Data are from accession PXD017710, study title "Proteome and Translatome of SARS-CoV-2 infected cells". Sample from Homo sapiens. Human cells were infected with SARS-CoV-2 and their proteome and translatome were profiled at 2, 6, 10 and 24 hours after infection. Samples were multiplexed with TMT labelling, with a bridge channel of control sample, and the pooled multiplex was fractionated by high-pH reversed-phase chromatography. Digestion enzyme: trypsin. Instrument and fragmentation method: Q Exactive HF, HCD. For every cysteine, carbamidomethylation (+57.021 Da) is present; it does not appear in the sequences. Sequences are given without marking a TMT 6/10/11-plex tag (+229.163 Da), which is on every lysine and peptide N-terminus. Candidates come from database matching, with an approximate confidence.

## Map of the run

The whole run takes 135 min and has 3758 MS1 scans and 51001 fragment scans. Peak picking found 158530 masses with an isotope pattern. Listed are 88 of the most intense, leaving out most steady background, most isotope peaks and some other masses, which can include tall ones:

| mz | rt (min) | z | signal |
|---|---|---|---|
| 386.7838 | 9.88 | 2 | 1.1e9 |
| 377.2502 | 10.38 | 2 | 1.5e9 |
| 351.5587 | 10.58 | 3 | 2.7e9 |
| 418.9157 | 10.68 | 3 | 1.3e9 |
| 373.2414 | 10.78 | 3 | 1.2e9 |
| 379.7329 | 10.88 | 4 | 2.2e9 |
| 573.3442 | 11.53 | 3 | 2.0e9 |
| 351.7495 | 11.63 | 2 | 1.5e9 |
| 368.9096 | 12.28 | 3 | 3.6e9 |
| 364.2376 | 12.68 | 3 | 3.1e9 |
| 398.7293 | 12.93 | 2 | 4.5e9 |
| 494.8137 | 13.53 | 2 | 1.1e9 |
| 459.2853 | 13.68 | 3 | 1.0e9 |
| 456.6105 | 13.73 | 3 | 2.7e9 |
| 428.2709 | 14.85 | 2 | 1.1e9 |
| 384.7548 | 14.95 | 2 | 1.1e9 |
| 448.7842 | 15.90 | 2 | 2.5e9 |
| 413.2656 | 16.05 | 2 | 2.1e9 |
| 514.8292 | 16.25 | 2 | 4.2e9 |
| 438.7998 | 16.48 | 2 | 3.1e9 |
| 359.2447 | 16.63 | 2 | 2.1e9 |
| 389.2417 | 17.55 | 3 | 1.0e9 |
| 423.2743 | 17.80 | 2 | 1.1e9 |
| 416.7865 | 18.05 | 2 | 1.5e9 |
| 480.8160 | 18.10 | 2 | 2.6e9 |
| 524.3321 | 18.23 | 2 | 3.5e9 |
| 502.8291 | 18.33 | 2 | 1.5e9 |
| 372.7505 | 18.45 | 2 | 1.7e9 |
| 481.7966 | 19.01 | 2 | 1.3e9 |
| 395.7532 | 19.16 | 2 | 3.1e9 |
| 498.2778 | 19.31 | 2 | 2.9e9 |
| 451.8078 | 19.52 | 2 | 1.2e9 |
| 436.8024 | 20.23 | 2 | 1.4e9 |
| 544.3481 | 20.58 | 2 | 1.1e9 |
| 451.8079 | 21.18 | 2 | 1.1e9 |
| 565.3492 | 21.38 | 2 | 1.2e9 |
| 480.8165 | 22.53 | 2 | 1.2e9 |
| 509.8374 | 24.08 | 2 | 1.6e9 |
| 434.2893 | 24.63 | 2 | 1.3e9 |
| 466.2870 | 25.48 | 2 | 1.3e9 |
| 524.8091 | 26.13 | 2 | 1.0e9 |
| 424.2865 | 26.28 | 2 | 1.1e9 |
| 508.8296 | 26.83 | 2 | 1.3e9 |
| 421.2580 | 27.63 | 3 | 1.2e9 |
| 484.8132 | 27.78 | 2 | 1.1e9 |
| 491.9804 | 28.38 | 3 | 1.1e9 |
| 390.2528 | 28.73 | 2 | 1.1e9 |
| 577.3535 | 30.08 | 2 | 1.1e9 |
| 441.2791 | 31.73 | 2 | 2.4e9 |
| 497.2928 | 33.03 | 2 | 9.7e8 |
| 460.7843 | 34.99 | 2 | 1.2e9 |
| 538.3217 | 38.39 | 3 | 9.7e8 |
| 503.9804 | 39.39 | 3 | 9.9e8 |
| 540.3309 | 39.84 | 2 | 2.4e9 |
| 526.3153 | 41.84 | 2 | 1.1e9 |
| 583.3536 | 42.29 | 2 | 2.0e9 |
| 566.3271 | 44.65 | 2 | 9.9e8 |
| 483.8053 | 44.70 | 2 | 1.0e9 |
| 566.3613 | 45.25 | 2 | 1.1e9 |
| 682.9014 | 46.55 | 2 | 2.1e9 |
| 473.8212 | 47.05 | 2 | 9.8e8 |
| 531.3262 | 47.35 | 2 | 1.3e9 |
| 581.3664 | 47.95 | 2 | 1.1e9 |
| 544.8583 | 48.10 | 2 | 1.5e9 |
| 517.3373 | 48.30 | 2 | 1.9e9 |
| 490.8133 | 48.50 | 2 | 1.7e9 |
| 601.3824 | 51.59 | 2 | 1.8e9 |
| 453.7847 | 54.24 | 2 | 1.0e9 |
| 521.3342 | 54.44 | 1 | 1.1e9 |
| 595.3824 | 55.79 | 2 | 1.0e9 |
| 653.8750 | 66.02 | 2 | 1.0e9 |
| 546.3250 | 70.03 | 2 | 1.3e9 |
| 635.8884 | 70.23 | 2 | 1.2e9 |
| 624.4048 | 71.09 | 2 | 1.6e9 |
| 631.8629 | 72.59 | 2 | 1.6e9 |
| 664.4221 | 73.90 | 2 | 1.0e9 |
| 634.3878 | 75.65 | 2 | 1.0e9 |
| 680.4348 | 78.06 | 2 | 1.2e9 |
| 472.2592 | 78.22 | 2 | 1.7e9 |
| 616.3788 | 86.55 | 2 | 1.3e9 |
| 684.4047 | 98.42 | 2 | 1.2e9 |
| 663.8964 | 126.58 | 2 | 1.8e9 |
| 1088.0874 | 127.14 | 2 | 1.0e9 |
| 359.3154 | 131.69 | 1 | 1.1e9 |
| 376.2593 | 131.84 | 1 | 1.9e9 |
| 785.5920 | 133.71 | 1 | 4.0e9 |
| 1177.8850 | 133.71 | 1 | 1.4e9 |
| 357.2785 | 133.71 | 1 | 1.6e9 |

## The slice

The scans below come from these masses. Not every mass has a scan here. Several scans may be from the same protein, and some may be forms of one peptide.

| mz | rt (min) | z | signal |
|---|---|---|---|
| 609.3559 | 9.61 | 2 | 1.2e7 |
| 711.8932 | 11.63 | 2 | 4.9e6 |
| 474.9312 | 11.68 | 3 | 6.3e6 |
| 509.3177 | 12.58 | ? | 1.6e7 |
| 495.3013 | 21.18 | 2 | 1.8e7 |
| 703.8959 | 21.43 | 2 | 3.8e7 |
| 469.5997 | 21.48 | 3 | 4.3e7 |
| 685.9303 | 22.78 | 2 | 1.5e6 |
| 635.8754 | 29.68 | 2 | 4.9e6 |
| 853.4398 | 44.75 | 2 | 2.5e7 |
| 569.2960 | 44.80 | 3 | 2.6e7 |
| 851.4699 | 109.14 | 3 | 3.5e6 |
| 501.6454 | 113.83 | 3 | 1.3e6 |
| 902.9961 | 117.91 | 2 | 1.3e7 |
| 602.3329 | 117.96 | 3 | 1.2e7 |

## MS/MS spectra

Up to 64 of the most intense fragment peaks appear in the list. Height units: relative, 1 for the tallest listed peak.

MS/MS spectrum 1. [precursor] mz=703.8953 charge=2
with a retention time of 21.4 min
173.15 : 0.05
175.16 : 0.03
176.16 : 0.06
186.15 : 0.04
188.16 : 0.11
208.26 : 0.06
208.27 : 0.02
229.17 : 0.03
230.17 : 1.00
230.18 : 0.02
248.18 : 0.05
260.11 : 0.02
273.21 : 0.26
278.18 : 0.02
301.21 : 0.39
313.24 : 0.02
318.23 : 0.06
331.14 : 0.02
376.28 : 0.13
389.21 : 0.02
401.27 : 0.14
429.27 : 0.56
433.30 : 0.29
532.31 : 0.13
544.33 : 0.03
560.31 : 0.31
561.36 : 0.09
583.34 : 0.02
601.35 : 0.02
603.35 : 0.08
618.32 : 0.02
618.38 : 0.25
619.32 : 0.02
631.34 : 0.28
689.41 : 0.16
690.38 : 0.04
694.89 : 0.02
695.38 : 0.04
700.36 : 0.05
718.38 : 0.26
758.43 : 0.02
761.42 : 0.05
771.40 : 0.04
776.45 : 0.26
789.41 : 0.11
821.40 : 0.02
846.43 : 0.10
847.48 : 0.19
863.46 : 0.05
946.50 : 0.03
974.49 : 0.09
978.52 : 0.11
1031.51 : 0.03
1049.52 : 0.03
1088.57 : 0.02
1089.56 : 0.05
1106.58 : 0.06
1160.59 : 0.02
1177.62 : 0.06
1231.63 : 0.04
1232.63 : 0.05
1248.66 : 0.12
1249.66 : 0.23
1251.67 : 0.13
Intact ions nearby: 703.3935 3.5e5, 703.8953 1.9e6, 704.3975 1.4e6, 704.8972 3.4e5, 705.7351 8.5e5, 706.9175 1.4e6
Peak identities:
- whole tag, 230.17
- QM internal, 260.11
- a1+, 273.21
- b1+, 301.21
- QMA internal, 331.14
- y1+, 376.28
- a2+, 401.27
- b2+, 429.27
- y2+, 433.30
- a3+, 532.31
- y3-NH3+, 544.33
- b3+, 560.31
- y3+, 561.36
- y4-NH3+, 601.35
- a4+, 603.35
- y4+, 618.38
- b4+, 631.34
- y5+, 689.41
- a5+, 690.38
- precursor-H2O++, 694.89
- precursor-NH3++, 695.38
- b5-H2O+, 700.36
- b5+, 718.38
- y6-H2O+, 758.43
- a6+, 761.42
- b6-H2O+, 771.40
- y6+, 776.45
- b6+, 789.41
- b7+, 846.43
- y7+, 847.48
- a8+, 946.50
- b8+, 974.49
- y8+, 978.52
- b9+, 1031.51
- y9-H2O+, 1088.57
- y9-NH3+, 1089.56
- y9+, 1106.58
Peptide: AQMASAGQGK - secure

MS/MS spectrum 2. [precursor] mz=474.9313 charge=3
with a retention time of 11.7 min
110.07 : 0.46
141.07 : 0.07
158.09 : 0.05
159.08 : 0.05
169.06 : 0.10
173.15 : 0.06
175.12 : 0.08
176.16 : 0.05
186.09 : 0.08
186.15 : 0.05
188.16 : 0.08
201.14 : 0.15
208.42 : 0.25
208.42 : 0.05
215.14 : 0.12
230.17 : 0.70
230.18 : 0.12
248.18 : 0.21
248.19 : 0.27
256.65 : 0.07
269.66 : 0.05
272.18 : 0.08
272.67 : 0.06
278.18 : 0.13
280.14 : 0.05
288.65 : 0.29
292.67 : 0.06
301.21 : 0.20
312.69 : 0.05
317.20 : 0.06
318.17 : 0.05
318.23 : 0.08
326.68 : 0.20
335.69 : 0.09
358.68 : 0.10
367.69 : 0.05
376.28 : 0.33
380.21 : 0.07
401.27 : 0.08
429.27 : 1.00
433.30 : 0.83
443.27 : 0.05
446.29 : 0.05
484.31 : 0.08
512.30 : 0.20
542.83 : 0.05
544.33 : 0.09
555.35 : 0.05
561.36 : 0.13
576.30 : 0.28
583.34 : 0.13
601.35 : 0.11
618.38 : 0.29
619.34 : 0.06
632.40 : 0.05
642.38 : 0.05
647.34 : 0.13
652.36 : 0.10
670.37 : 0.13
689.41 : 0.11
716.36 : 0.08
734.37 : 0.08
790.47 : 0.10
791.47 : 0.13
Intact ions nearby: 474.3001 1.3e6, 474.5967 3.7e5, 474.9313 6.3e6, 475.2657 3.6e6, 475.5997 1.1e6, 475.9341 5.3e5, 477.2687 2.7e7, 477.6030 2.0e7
Against scan 1, this peptide measures about 16.00 Da heavier. Shared peaks include scan 1's b1+, b2+, y1+, y2+, y3+, y4+ and y5+. Shifted by that mass: that scan's b3+ to 576.30, b4+ to 647.34, b5+ to 734.37.
Peak identities:
- whole tag, 230.17
- y3-NH3++, 272.67
- b1+, 301.21
- y1+, 376.28
- a2+, 401.27
- b2+, 429.27
- y2+, 433.30
- b3-CH4SO+, 512.30
- y3-NH3+, 544.33
- y3+, 561.36
- b3+, 576.30
- b4-CH4SO+, 583.34
- y4-NH3+, 601.35
- y4+, 618.38
- a4+, 619.34
- b4+, 647.34
- b5-CH4SO+, 670.37
- y5+, 689.41
- b5-H2O+, 716.36
- b5+, 734.37
Peptide: AQM(ox)ASAGQGK - secure

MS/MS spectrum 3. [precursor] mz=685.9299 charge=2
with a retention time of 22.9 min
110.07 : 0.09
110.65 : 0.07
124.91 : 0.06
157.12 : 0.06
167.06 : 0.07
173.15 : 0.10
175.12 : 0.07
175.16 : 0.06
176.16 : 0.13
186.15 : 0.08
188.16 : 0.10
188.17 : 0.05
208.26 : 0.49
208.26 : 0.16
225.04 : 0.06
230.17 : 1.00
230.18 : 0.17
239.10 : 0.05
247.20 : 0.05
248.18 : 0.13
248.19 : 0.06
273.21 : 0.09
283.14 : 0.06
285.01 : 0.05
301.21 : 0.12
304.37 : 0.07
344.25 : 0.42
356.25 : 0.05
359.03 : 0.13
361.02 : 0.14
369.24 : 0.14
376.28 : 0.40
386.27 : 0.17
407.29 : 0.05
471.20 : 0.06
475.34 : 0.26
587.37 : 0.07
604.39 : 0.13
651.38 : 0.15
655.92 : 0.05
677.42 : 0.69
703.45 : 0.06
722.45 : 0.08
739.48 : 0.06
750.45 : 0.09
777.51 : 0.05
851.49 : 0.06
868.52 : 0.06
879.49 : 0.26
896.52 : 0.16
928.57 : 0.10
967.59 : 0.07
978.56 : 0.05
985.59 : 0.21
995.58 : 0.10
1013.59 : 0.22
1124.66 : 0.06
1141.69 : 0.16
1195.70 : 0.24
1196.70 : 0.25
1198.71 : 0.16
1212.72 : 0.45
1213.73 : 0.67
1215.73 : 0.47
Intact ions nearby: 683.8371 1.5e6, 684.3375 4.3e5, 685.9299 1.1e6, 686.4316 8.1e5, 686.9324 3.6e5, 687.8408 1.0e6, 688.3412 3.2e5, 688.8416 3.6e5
Peak identities:
- whole tag, 230.17
- GPQ internal, 283.14
- y1+, 376.28
- b1+, 386.27
- y2+, 475.34
- y3+, 604.39
- b4-NH3+, 651.38
- precursor-NH3++, 677.42
- y4+, 703.45
- b5-NH3+, 750.45
- a6+, 868.52
- b6-NH3+, 879.49
- b6+, 896.52
- y6+, 928.57
- y7-H2O+, 967.59
- b7-NH3+, 978.56
- y7+, 985.59
- b7+, 995.58
Peptide: RGPQVEVK - secure

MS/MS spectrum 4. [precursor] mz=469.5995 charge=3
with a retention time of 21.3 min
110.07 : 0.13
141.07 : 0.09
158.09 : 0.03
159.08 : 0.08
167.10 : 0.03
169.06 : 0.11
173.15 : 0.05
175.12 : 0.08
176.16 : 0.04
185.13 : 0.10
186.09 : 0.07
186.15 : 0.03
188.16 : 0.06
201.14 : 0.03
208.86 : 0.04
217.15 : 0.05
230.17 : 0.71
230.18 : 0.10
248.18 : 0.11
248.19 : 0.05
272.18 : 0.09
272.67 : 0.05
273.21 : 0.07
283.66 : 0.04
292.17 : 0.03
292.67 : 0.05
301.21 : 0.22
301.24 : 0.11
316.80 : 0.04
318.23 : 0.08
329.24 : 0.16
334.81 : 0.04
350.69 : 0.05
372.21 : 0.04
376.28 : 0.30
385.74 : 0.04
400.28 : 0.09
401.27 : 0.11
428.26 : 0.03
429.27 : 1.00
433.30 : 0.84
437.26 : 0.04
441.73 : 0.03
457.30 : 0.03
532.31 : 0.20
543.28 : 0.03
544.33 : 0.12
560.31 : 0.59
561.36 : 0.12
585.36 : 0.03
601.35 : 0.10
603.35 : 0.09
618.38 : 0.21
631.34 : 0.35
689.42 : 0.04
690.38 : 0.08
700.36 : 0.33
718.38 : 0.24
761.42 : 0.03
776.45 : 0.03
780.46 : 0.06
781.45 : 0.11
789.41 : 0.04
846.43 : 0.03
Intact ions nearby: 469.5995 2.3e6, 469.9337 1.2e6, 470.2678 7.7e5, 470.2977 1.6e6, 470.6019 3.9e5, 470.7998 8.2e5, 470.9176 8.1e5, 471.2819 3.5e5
The same neutral mass as scan 1, in a different charge state and at about the same time. Shared peaks include that scan's b6+, b7+, y1+, y2+, y3+, y4+, y5+ and y6+.
Peak identities:
- AS-H2O internal, 141.07
- GQ-CO internal, 158.09
- AS internal, 159.08
- GQ internal, 186.09
- y2++, 217.15
- whole tag, 230.17
- y3-NH3++, 272.67
- a1+, 273.21
- b1+, 301.21
- y1+, 376.28
- a2+, 401.27
- b2+, 429.27
- y2+, 433.30
- a3+, 532.31
- b3-NH3+, 543.28
- y3-NH3+, 544.33
- b3+, 560.31
- y3+, 561.36
- y4-NH3+, 601.35
- a4+, 603.35
- y4+, 618.38
- b4+, 631.34
- y5+, 689.42
- a5+, 690.38
- b5-H2O+, 700.36
- b5+, 718.38
- a6+, 761.42
- y6+, 776.45
- b6+, 789.41
- b7+, 846.43
Peptide: AQMASAGQGK - secure

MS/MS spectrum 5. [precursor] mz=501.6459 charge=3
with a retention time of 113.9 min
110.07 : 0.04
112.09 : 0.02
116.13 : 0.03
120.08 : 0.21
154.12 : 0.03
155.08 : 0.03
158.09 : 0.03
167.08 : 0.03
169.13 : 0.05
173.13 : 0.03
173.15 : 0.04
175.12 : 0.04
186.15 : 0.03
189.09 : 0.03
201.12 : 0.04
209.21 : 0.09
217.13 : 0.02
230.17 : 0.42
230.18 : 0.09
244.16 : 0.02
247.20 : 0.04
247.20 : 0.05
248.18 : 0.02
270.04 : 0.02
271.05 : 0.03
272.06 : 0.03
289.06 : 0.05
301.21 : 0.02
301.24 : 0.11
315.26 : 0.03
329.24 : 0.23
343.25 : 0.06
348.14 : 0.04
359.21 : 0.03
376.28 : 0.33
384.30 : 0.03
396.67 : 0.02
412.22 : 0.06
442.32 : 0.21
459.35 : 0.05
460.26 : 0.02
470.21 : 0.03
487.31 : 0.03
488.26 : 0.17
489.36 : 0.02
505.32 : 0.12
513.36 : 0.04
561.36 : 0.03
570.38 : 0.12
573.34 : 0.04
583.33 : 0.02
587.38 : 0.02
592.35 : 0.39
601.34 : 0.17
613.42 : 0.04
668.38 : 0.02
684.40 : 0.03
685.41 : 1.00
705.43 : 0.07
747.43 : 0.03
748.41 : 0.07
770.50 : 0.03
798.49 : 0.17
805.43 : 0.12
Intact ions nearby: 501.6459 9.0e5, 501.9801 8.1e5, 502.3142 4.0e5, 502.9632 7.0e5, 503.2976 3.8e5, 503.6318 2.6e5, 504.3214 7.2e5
Peak identities:
- LS-CO internal, 173.13
- LS internal, 201.12
- whole tag, 230.17
- y2-H2O++, 244.16
- a1+, 301.24
- b1+, 329.24
- y1+, 376.28
- b2+, 442.32
- y2-H2O+, 487.31
- y2+, 505.32
- b3+, 570.38
- y3+, 592.35
- b4-NH3+, 668.38
- b4+, 685.41
- y4+, 705.43
- a5+, 770.50
- b5+, 798.49
Peptide: VLQDLLSEK - secure

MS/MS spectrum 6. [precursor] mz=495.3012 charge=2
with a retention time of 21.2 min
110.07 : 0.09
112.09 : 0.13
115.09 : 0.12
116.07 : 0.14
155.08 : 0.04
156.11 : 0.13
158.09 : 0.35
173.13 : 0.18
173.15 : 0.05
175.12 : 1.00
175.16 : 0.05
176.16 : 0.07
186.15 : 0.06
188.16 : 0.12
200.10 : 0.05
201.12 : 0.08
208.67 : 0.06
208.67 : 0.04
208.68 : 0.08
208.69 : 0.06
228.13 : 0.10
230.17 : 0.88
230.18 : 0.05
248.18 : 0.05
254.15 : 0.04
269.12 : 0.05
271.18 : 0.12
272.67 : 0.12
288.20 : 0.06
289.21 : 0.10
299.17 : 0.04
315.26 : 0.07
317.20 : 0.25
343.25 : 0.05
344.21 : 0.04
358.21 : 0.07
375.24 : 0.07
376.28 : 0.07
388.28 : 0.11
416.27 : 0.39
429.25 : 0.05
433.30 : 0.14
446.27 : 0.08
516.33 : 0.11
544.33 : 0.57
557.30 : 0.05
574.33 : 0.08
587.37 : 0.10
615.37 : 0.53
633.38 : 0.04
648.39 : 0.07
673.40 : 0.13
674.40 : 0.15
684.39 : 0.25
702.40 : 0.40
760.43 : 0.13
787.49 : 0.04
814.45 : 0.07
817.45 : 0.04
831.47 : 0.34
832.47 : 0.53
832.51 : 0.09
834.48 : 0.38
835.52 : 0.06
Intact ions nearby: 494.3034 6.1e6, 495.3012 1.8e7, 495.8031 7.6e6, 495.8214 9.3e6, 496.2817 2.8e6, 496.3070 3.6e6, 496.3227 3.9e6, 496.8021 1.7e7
Peak identities:
- imm(R-NH3), 112.09
- y1-NH3+, 158.09
- SL-CO internal, 173.13
- y1+, 175.12
- QA internal, 200.10
- SL internal, 201.12
- VQ internal, 228.13
- whole tag, 230.17
- y2-NH3+, 271.18
- y2+, 288.20
- a1+, 289.21
- VQA internal, 299.17
- b1+, 317.20
- y3-NH3+, 358.21
- y3+, 375.24
- a2+, 388.28
- b2+, 416.27
- y4-NH3+, 429.25
- y4+, 446.27
- a3+, 516.33
- b3+, 544.33
- y5-NH3+, 557.30
- y5+, 574.33
- a4+, 587.37
- b4+, 615.37
- y6+, 673.40
- a5+, 674.40
- b5-H2O+, 684.39
- b5+, 702.40
Peptide: SVQASLR - secure

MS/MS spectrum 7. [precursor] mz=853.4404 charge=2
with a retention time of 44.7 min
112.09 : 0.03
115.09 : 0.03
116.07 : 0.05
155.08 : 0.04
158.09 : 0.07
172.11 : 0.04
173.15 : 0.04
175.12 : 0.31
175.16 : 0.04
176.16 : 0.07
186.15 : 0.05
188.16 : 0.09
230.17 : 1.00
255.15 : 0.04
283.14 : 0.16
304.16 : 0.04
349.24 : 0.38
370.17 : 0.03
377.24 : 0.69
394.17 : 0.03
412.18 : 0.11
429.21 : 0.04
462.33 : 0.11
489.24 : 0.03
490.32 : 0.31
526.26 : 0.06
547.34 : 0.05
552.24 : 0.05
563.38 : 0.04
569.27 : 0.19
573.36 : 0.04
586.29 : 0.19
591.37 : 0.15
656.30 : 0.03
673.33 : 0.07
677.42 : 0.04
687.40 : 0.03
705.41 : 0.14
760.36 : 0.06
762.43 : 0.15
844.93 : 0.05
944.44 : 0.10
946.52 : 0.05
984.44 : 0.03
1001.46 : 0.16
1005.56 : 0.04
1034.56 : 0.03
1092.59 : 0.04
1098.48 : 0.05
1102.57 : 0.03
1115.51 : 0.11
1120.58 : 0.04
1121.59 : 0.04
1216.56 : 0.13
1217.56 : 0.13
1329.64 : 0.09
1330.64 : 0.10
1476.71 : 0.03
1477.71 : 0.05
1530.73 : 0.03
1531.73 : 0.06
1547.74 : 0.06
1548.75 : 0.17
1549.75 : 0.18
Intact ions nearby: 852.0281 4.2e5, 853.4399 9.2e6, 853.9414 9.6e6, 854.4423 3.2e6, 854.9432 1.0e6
Peak identities:
- imm(R-NH3), 112.09
- GP internal, 155.08
- y1-NH3+, 158.09
- y1+, 175.12
- whole tag, 230.17
- PGQ internal, 283.14
- y2+, 304.16
- a1+, 349.24
- TNGP internal, 370.17
- b1+, 377.24
- PGQE internal, 412.18
- a2+, 462.33
- y4+, 489.24
- b2+, 490.32
- a3+, 563.38
- y5-NH3+, 569.27
- b3-H2O+, 573.36
- y5+, 586.29
- b3+, 591.37
- y6-NH3+, 656.30
- y6+, 673.33
- a4+, 677.42
- b4-H2O+, 687.40
- b4+, 705.41
- y7+, 760.36
- b5+, 762.43
- precursor-NH3++, 844.93
- y9+, 944.44
- b7+, 946.52
- y10-NH3+, 984.44
- y10+, 1001.46
- a9+, 1092.59
- y11-NH3+, 1098.48
- b9-H2O+, 1102.57
- y11+, 1115.51
- b9+, 1120.58
- b9+ M+1, 1121.59
- y12+, 1216.56
- y12+ M+1, 1217.56
- y13+, 1329.64
- y13+ M+1, 1330.64
Peptide: FLTNGPSSSPGQER - secure

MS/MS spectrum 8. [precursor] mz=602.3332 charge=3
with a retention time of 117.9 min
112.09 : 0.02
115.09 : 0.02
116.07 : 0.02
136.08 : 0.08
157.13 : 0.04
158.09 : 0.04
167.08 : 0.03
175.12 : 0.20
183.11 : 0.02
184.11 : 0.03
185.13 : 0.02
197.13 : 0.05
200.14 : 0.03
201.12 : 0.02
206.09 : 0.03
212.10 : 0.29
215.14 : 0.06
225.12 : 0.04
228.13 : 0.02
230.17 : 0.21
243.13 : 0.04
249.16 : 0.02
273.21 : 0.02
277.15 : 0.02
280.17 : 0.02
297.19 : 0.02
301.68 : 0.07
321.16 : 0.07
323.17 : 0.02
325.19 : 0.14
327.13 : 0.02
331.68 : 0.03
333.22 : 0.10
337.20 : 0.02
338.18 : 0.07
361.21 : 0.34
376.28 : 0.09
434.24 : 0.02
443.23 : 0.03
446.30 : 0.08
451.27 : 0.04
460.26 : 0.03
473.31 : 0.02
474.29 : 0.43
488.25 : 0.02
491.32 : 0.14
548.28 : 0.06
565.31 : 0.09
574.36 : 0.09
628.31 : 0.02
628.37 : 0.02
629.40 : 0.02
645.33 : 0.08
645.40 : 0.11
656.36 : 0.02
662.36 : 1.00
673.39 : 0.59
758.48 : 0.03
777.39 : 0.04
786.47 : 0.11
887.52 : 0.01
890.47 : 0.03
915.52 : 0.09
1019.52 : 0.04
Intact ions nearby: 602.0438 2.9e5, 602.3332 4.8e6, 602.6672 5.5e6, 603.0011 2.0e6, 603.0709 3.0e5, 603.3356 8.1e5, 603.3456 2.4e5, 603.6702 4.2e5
Peak identities:
- imm(R-NH3), 112.09
- imm(Y), 136.08
- AL-CO internal, 157.13
- y1-NH3+, 158.09
- y1+, 175.12
- PN-CO internal, 184.11
- AL internal, 185.13
- NL-CO internal, 200.14
- PN internal, 212.10
- LE-CO internal, 215.14
- LE-H2O internal, 225.12
- NL internal, 228.13
- whole tag, 230.17
- LE internal, 243.13
- LY-CO internal, 249.16
- LY internal, 277.15
- y2-NH3+, 321.16
- y5-NH3++, 323.17
- PNL internal, 325.19
- DPN internal, 327.13
- y5++, 331.68
- a1+, 333.22
- y2+, 338.18
- b1+, 361.21
- y3-NH3+, 434.24
- a2+, 446.30
- y3+, 451.27
- b2+, 474.29
- PNLY internal, 488.25
- y4-NH3+, 548.28
- y4+, 565.31
- a3+, 574.36
- y5-NH3+, 645.33
- a4+, 645.40
- b4-NH3+, 656.36
- y5+, 662.36
- b4+, 673.39
- a5+, 758.48
- y6+, 777.39
- b5+, 786.47
- a6+, 887.52
- y7+, 890.47
- b6+, 915.52
- y8+, 1019.52
Peptide: MIQALELDPNLYR - secure

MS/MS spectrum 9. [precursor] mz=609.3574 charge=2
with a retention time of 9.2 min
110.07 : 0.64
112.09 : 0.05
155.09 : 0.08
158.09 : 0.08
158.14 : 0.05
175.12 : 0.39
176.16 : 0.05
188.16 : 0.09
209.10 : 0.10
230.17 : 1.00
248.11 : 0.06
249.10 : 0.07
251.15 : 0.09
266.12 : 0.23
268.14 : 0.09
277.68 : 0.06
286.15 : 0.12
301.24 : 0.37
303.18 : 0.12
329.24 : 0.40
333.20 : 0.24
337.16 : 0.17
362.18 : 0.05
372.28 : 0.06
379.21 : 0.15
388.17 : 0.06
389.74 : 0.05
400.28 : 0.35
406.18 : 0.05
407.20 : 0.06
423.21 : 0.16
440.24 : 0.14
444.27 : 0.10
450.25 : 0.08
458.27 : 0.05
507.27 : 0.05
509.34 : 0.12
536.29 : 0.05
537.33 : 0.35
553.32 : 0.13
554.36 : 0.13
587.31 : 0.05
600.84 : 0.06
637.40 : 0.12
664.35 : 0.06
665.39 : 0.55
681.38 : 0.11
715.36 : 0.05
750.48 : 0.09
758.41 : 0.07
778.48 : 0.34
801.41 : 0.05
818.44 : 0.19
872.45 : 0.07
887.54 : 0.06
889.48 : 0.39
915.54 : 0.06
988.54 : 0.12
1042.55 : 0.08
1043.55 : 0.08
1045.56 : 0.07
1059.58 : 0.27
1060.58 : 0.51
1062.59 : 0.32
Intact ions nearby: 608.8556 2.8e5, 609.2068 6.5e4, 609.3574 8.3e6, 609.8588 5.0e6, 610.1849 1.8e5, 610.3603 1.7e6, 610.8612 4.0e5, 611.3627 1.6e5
Peak identities:
- imm(H), 110.07
- imm(R-NH3), 112.09
- y1-NH3+, 158.09
- y1+, 175.12
- AH internal, 209.10
- whole tag, 230.17
- LH internal, 251.15
- HQ internal, 266.12
- y2-NH3+, 286.15
- a1+, 301.24
- y2+, 303.18
- b1+, 329.24
- b4++, 333.20
- AHQ internal, 337.16
- a2+, 372.28
- HQL internal, 379.21
- b5++, 389.74
- b2+, 400.28
- y3-NH3+, 423.21
- y3+, 440.24
- AHQL internal, 450.25
- b6++, 458.27
- QLHQ internal, 507.27
- a3+, 509.34
- y4-NH3+, 536.29
- b3+, 537.33
- y4+, 553.32
- precursor-NH3++, 600.84
- a4+, 637.40
- y5-NH3+, 664.35
- b4+, 665.39
- y5+, 681.38
- a5+, 750.48
- b5+, 778.48
- y6-NH3+, 801.41
- y6+, 818.44
- y7-NH3+, 872.45
- a6+, 887.54
- y7+, 889.48
- b6+, 915.54
Peptide: VAHQLHQR - secure

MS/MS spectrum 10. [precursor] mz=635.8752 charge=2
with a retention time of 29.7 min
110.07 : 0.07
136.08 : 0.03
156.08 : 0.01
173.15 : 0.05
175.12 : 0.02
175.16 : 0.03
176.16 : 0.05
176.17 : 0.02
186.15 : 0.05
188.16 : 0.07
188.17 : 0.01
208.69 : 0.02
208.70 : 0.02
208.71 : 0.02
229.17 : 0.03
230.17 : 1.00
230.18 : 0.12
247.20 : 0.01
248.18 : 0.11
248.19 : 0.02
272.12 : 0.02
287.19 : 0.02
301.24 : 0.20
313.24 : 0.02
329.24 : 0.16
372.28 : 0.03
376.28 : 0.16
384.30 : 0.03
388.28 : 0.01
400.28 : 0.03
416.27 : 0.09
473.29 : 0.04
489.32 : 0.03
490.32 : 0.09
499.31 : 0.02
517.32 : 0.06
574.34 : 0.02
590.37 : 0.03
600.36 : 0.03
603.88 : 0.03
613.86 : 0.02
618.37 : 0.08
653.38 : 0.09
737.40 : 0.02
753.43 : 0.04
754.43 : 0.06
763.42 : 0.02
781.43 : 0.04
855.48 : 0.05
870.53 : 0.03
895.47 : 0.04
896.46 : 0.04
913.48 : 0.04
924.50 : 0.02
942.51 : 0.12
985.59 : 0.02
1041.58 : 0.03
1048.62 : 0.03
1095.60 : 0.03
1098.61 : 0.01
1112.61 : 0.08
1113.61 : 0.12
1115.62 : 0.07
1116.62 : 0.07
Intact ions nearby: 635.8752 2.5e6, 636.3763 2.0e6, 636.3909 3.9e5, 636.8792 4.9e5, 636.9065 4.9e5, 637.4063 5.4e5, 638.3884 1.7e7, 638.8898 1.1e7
Peak identities:
- imm(Y), 136.08
- whole tag, 230.17
- a1+, 301.24
- b1+, 329.24
- y1+, 376.28
- a2+, 388.28
- b2+, 416.27
- y2-NH3+, 473.29
- a3+, 489.32
- y2+, 490.32
- b3-H2O+, 499.31
- b3+, 517.32
- a4+, 590.37
- b4-H2O+, 600.36
- b4+, 618.37
- y3+, 653.38
- y4-NH3+, 737.40
- a5+, 753.43
- y4+, 754.43
- b5-H2O+, 763.42
- b5+, 781.43
- y5+, 855.48
- b6+, 895.47
- y6-H2O+, 924.50
- y6+, 942.51
Peptide: VSTTYNK - secure

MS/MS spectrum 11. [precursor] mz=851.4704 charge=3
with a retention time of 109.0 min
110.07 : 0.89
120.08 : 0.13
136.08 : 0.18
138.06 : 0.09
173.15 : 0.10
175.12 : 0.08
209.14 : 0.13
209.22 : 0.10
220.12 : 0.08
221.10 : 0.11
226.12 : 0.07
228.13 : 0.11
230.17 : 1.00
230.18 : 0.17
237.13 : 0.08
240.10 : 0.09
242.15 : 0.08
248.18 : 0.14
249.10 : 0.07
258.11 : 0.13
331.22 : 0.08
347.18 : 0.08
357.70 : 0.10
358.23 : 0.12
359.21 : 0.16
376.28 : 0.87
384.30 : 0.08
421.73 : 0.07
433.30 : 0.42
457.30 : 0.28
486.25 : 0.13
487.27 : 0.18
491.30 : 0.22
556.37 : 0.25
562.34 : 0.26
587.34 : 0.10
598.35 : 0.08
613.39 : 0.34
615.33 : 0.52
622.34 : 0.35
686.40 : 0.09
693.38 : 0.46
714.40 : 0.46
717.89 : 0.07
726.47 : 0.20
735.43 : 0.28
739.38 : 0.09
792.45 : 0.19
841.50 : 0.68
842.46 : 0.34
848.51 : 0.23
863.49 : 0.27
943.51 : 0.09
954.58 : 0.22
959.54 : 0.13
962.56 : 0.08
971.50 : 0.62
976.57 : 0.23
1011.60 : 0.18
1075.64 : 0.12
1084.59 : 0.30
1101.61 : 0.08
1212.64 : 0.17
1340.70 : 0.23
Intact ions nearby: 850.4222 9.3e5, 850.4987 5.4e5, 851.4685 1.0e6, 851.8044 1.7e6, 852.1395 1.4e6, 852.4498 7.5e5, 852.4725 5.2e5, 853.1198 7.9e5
Peak identities:
- imm(H), 110.07
- HV-CO internal, 209.14
- QV internal, 228.13
- whole tag, 230.17
- HV internal, 237.13
- QE-H2O internal, 240.10
- LQ internal, 242.15
- QE internal, 258.11
- a1+, 331.22
- b1+, 359.21
- y1+, 376.28
- b2+, 487.27
- y2+, 491.30
- a3+, 587.34
- b3+, 615.33
- y3+, 622.34
- a4+, 686.40
- b4+, 714.40
- y4+, 735.43
- b10++, 739.38
- b5+, 842.46
- y5+, 848.51
- a6+, 943.51
- y6-NH3+, 959.54
- b6+, 971.50
- y6+, 976.57
- y7+, 1075.64
- b7+, 1084.59
- b8+, 1212.64
- b9+, 1340.70
Peptide: EQQVQELQQHVQLLMDK - secure

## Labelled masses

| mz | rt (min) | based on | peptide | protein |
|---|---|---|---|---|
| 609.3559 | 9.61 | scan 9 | VAHQLHQR | SUSD2 |
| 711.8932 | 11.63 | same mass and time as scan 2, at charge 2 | AQM(ox)ASAGQGK | MYH14 |
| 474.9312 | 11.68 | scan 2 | AQM(ox)ASAGQGK | MYH14 |
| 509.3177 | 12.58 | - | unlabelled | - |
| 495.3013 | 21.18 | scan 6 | SVQASLR | SUSD2 |
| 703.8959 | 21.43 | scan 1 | AQMASAGQGK | MYH14 |
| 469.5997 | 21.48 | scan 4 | AQMASAGQGK | MYH14 |
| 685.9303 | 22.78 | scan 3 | RGPQVEVK | PPL |
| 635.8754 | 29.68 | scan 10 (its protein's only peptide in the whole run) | VSTTYNK | ZCCHC9 (rests on one peptide) |
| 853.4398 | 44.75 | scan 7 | FLTNGPSSSPGQER | MYH14 |
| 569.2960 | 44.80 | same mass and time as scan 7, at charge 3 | FLTNGPSSSPGQER | MYH14 |
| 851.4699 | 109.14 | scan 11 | EQQVQELQQHVQLLMDK | TBC1D2 |
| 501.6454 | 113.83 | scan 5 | VLQDLLSEK | TBC1D2 |
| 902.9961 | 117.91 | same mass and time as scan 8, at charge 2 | MIQALELDPNLYR | MYH14 |
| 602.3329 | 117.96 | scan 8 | MIQALELDPNLYR | MYH14 |

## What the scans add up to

- Scans 1, 2, 4, 7 and 8: 3 peptides of Myosin-14 (MYH14, Q7Z406). These scans cover residues 329-342, 767-779 and 1648-1657 of its 1995 residues.
- Scans 5 and 11: 2 peptides of TBC1 domain family member 2A (TBC1D2, Q9BYX2). These scans cover residues 394-410 and 762-770 of its 928 residues.
- Scans 6 and 9: 2 peptides of Sushi domain-containing protein 2 (SUSD2, Q9UGT4). These scans cover residues 353-359 and 707-714 of its 822 residues.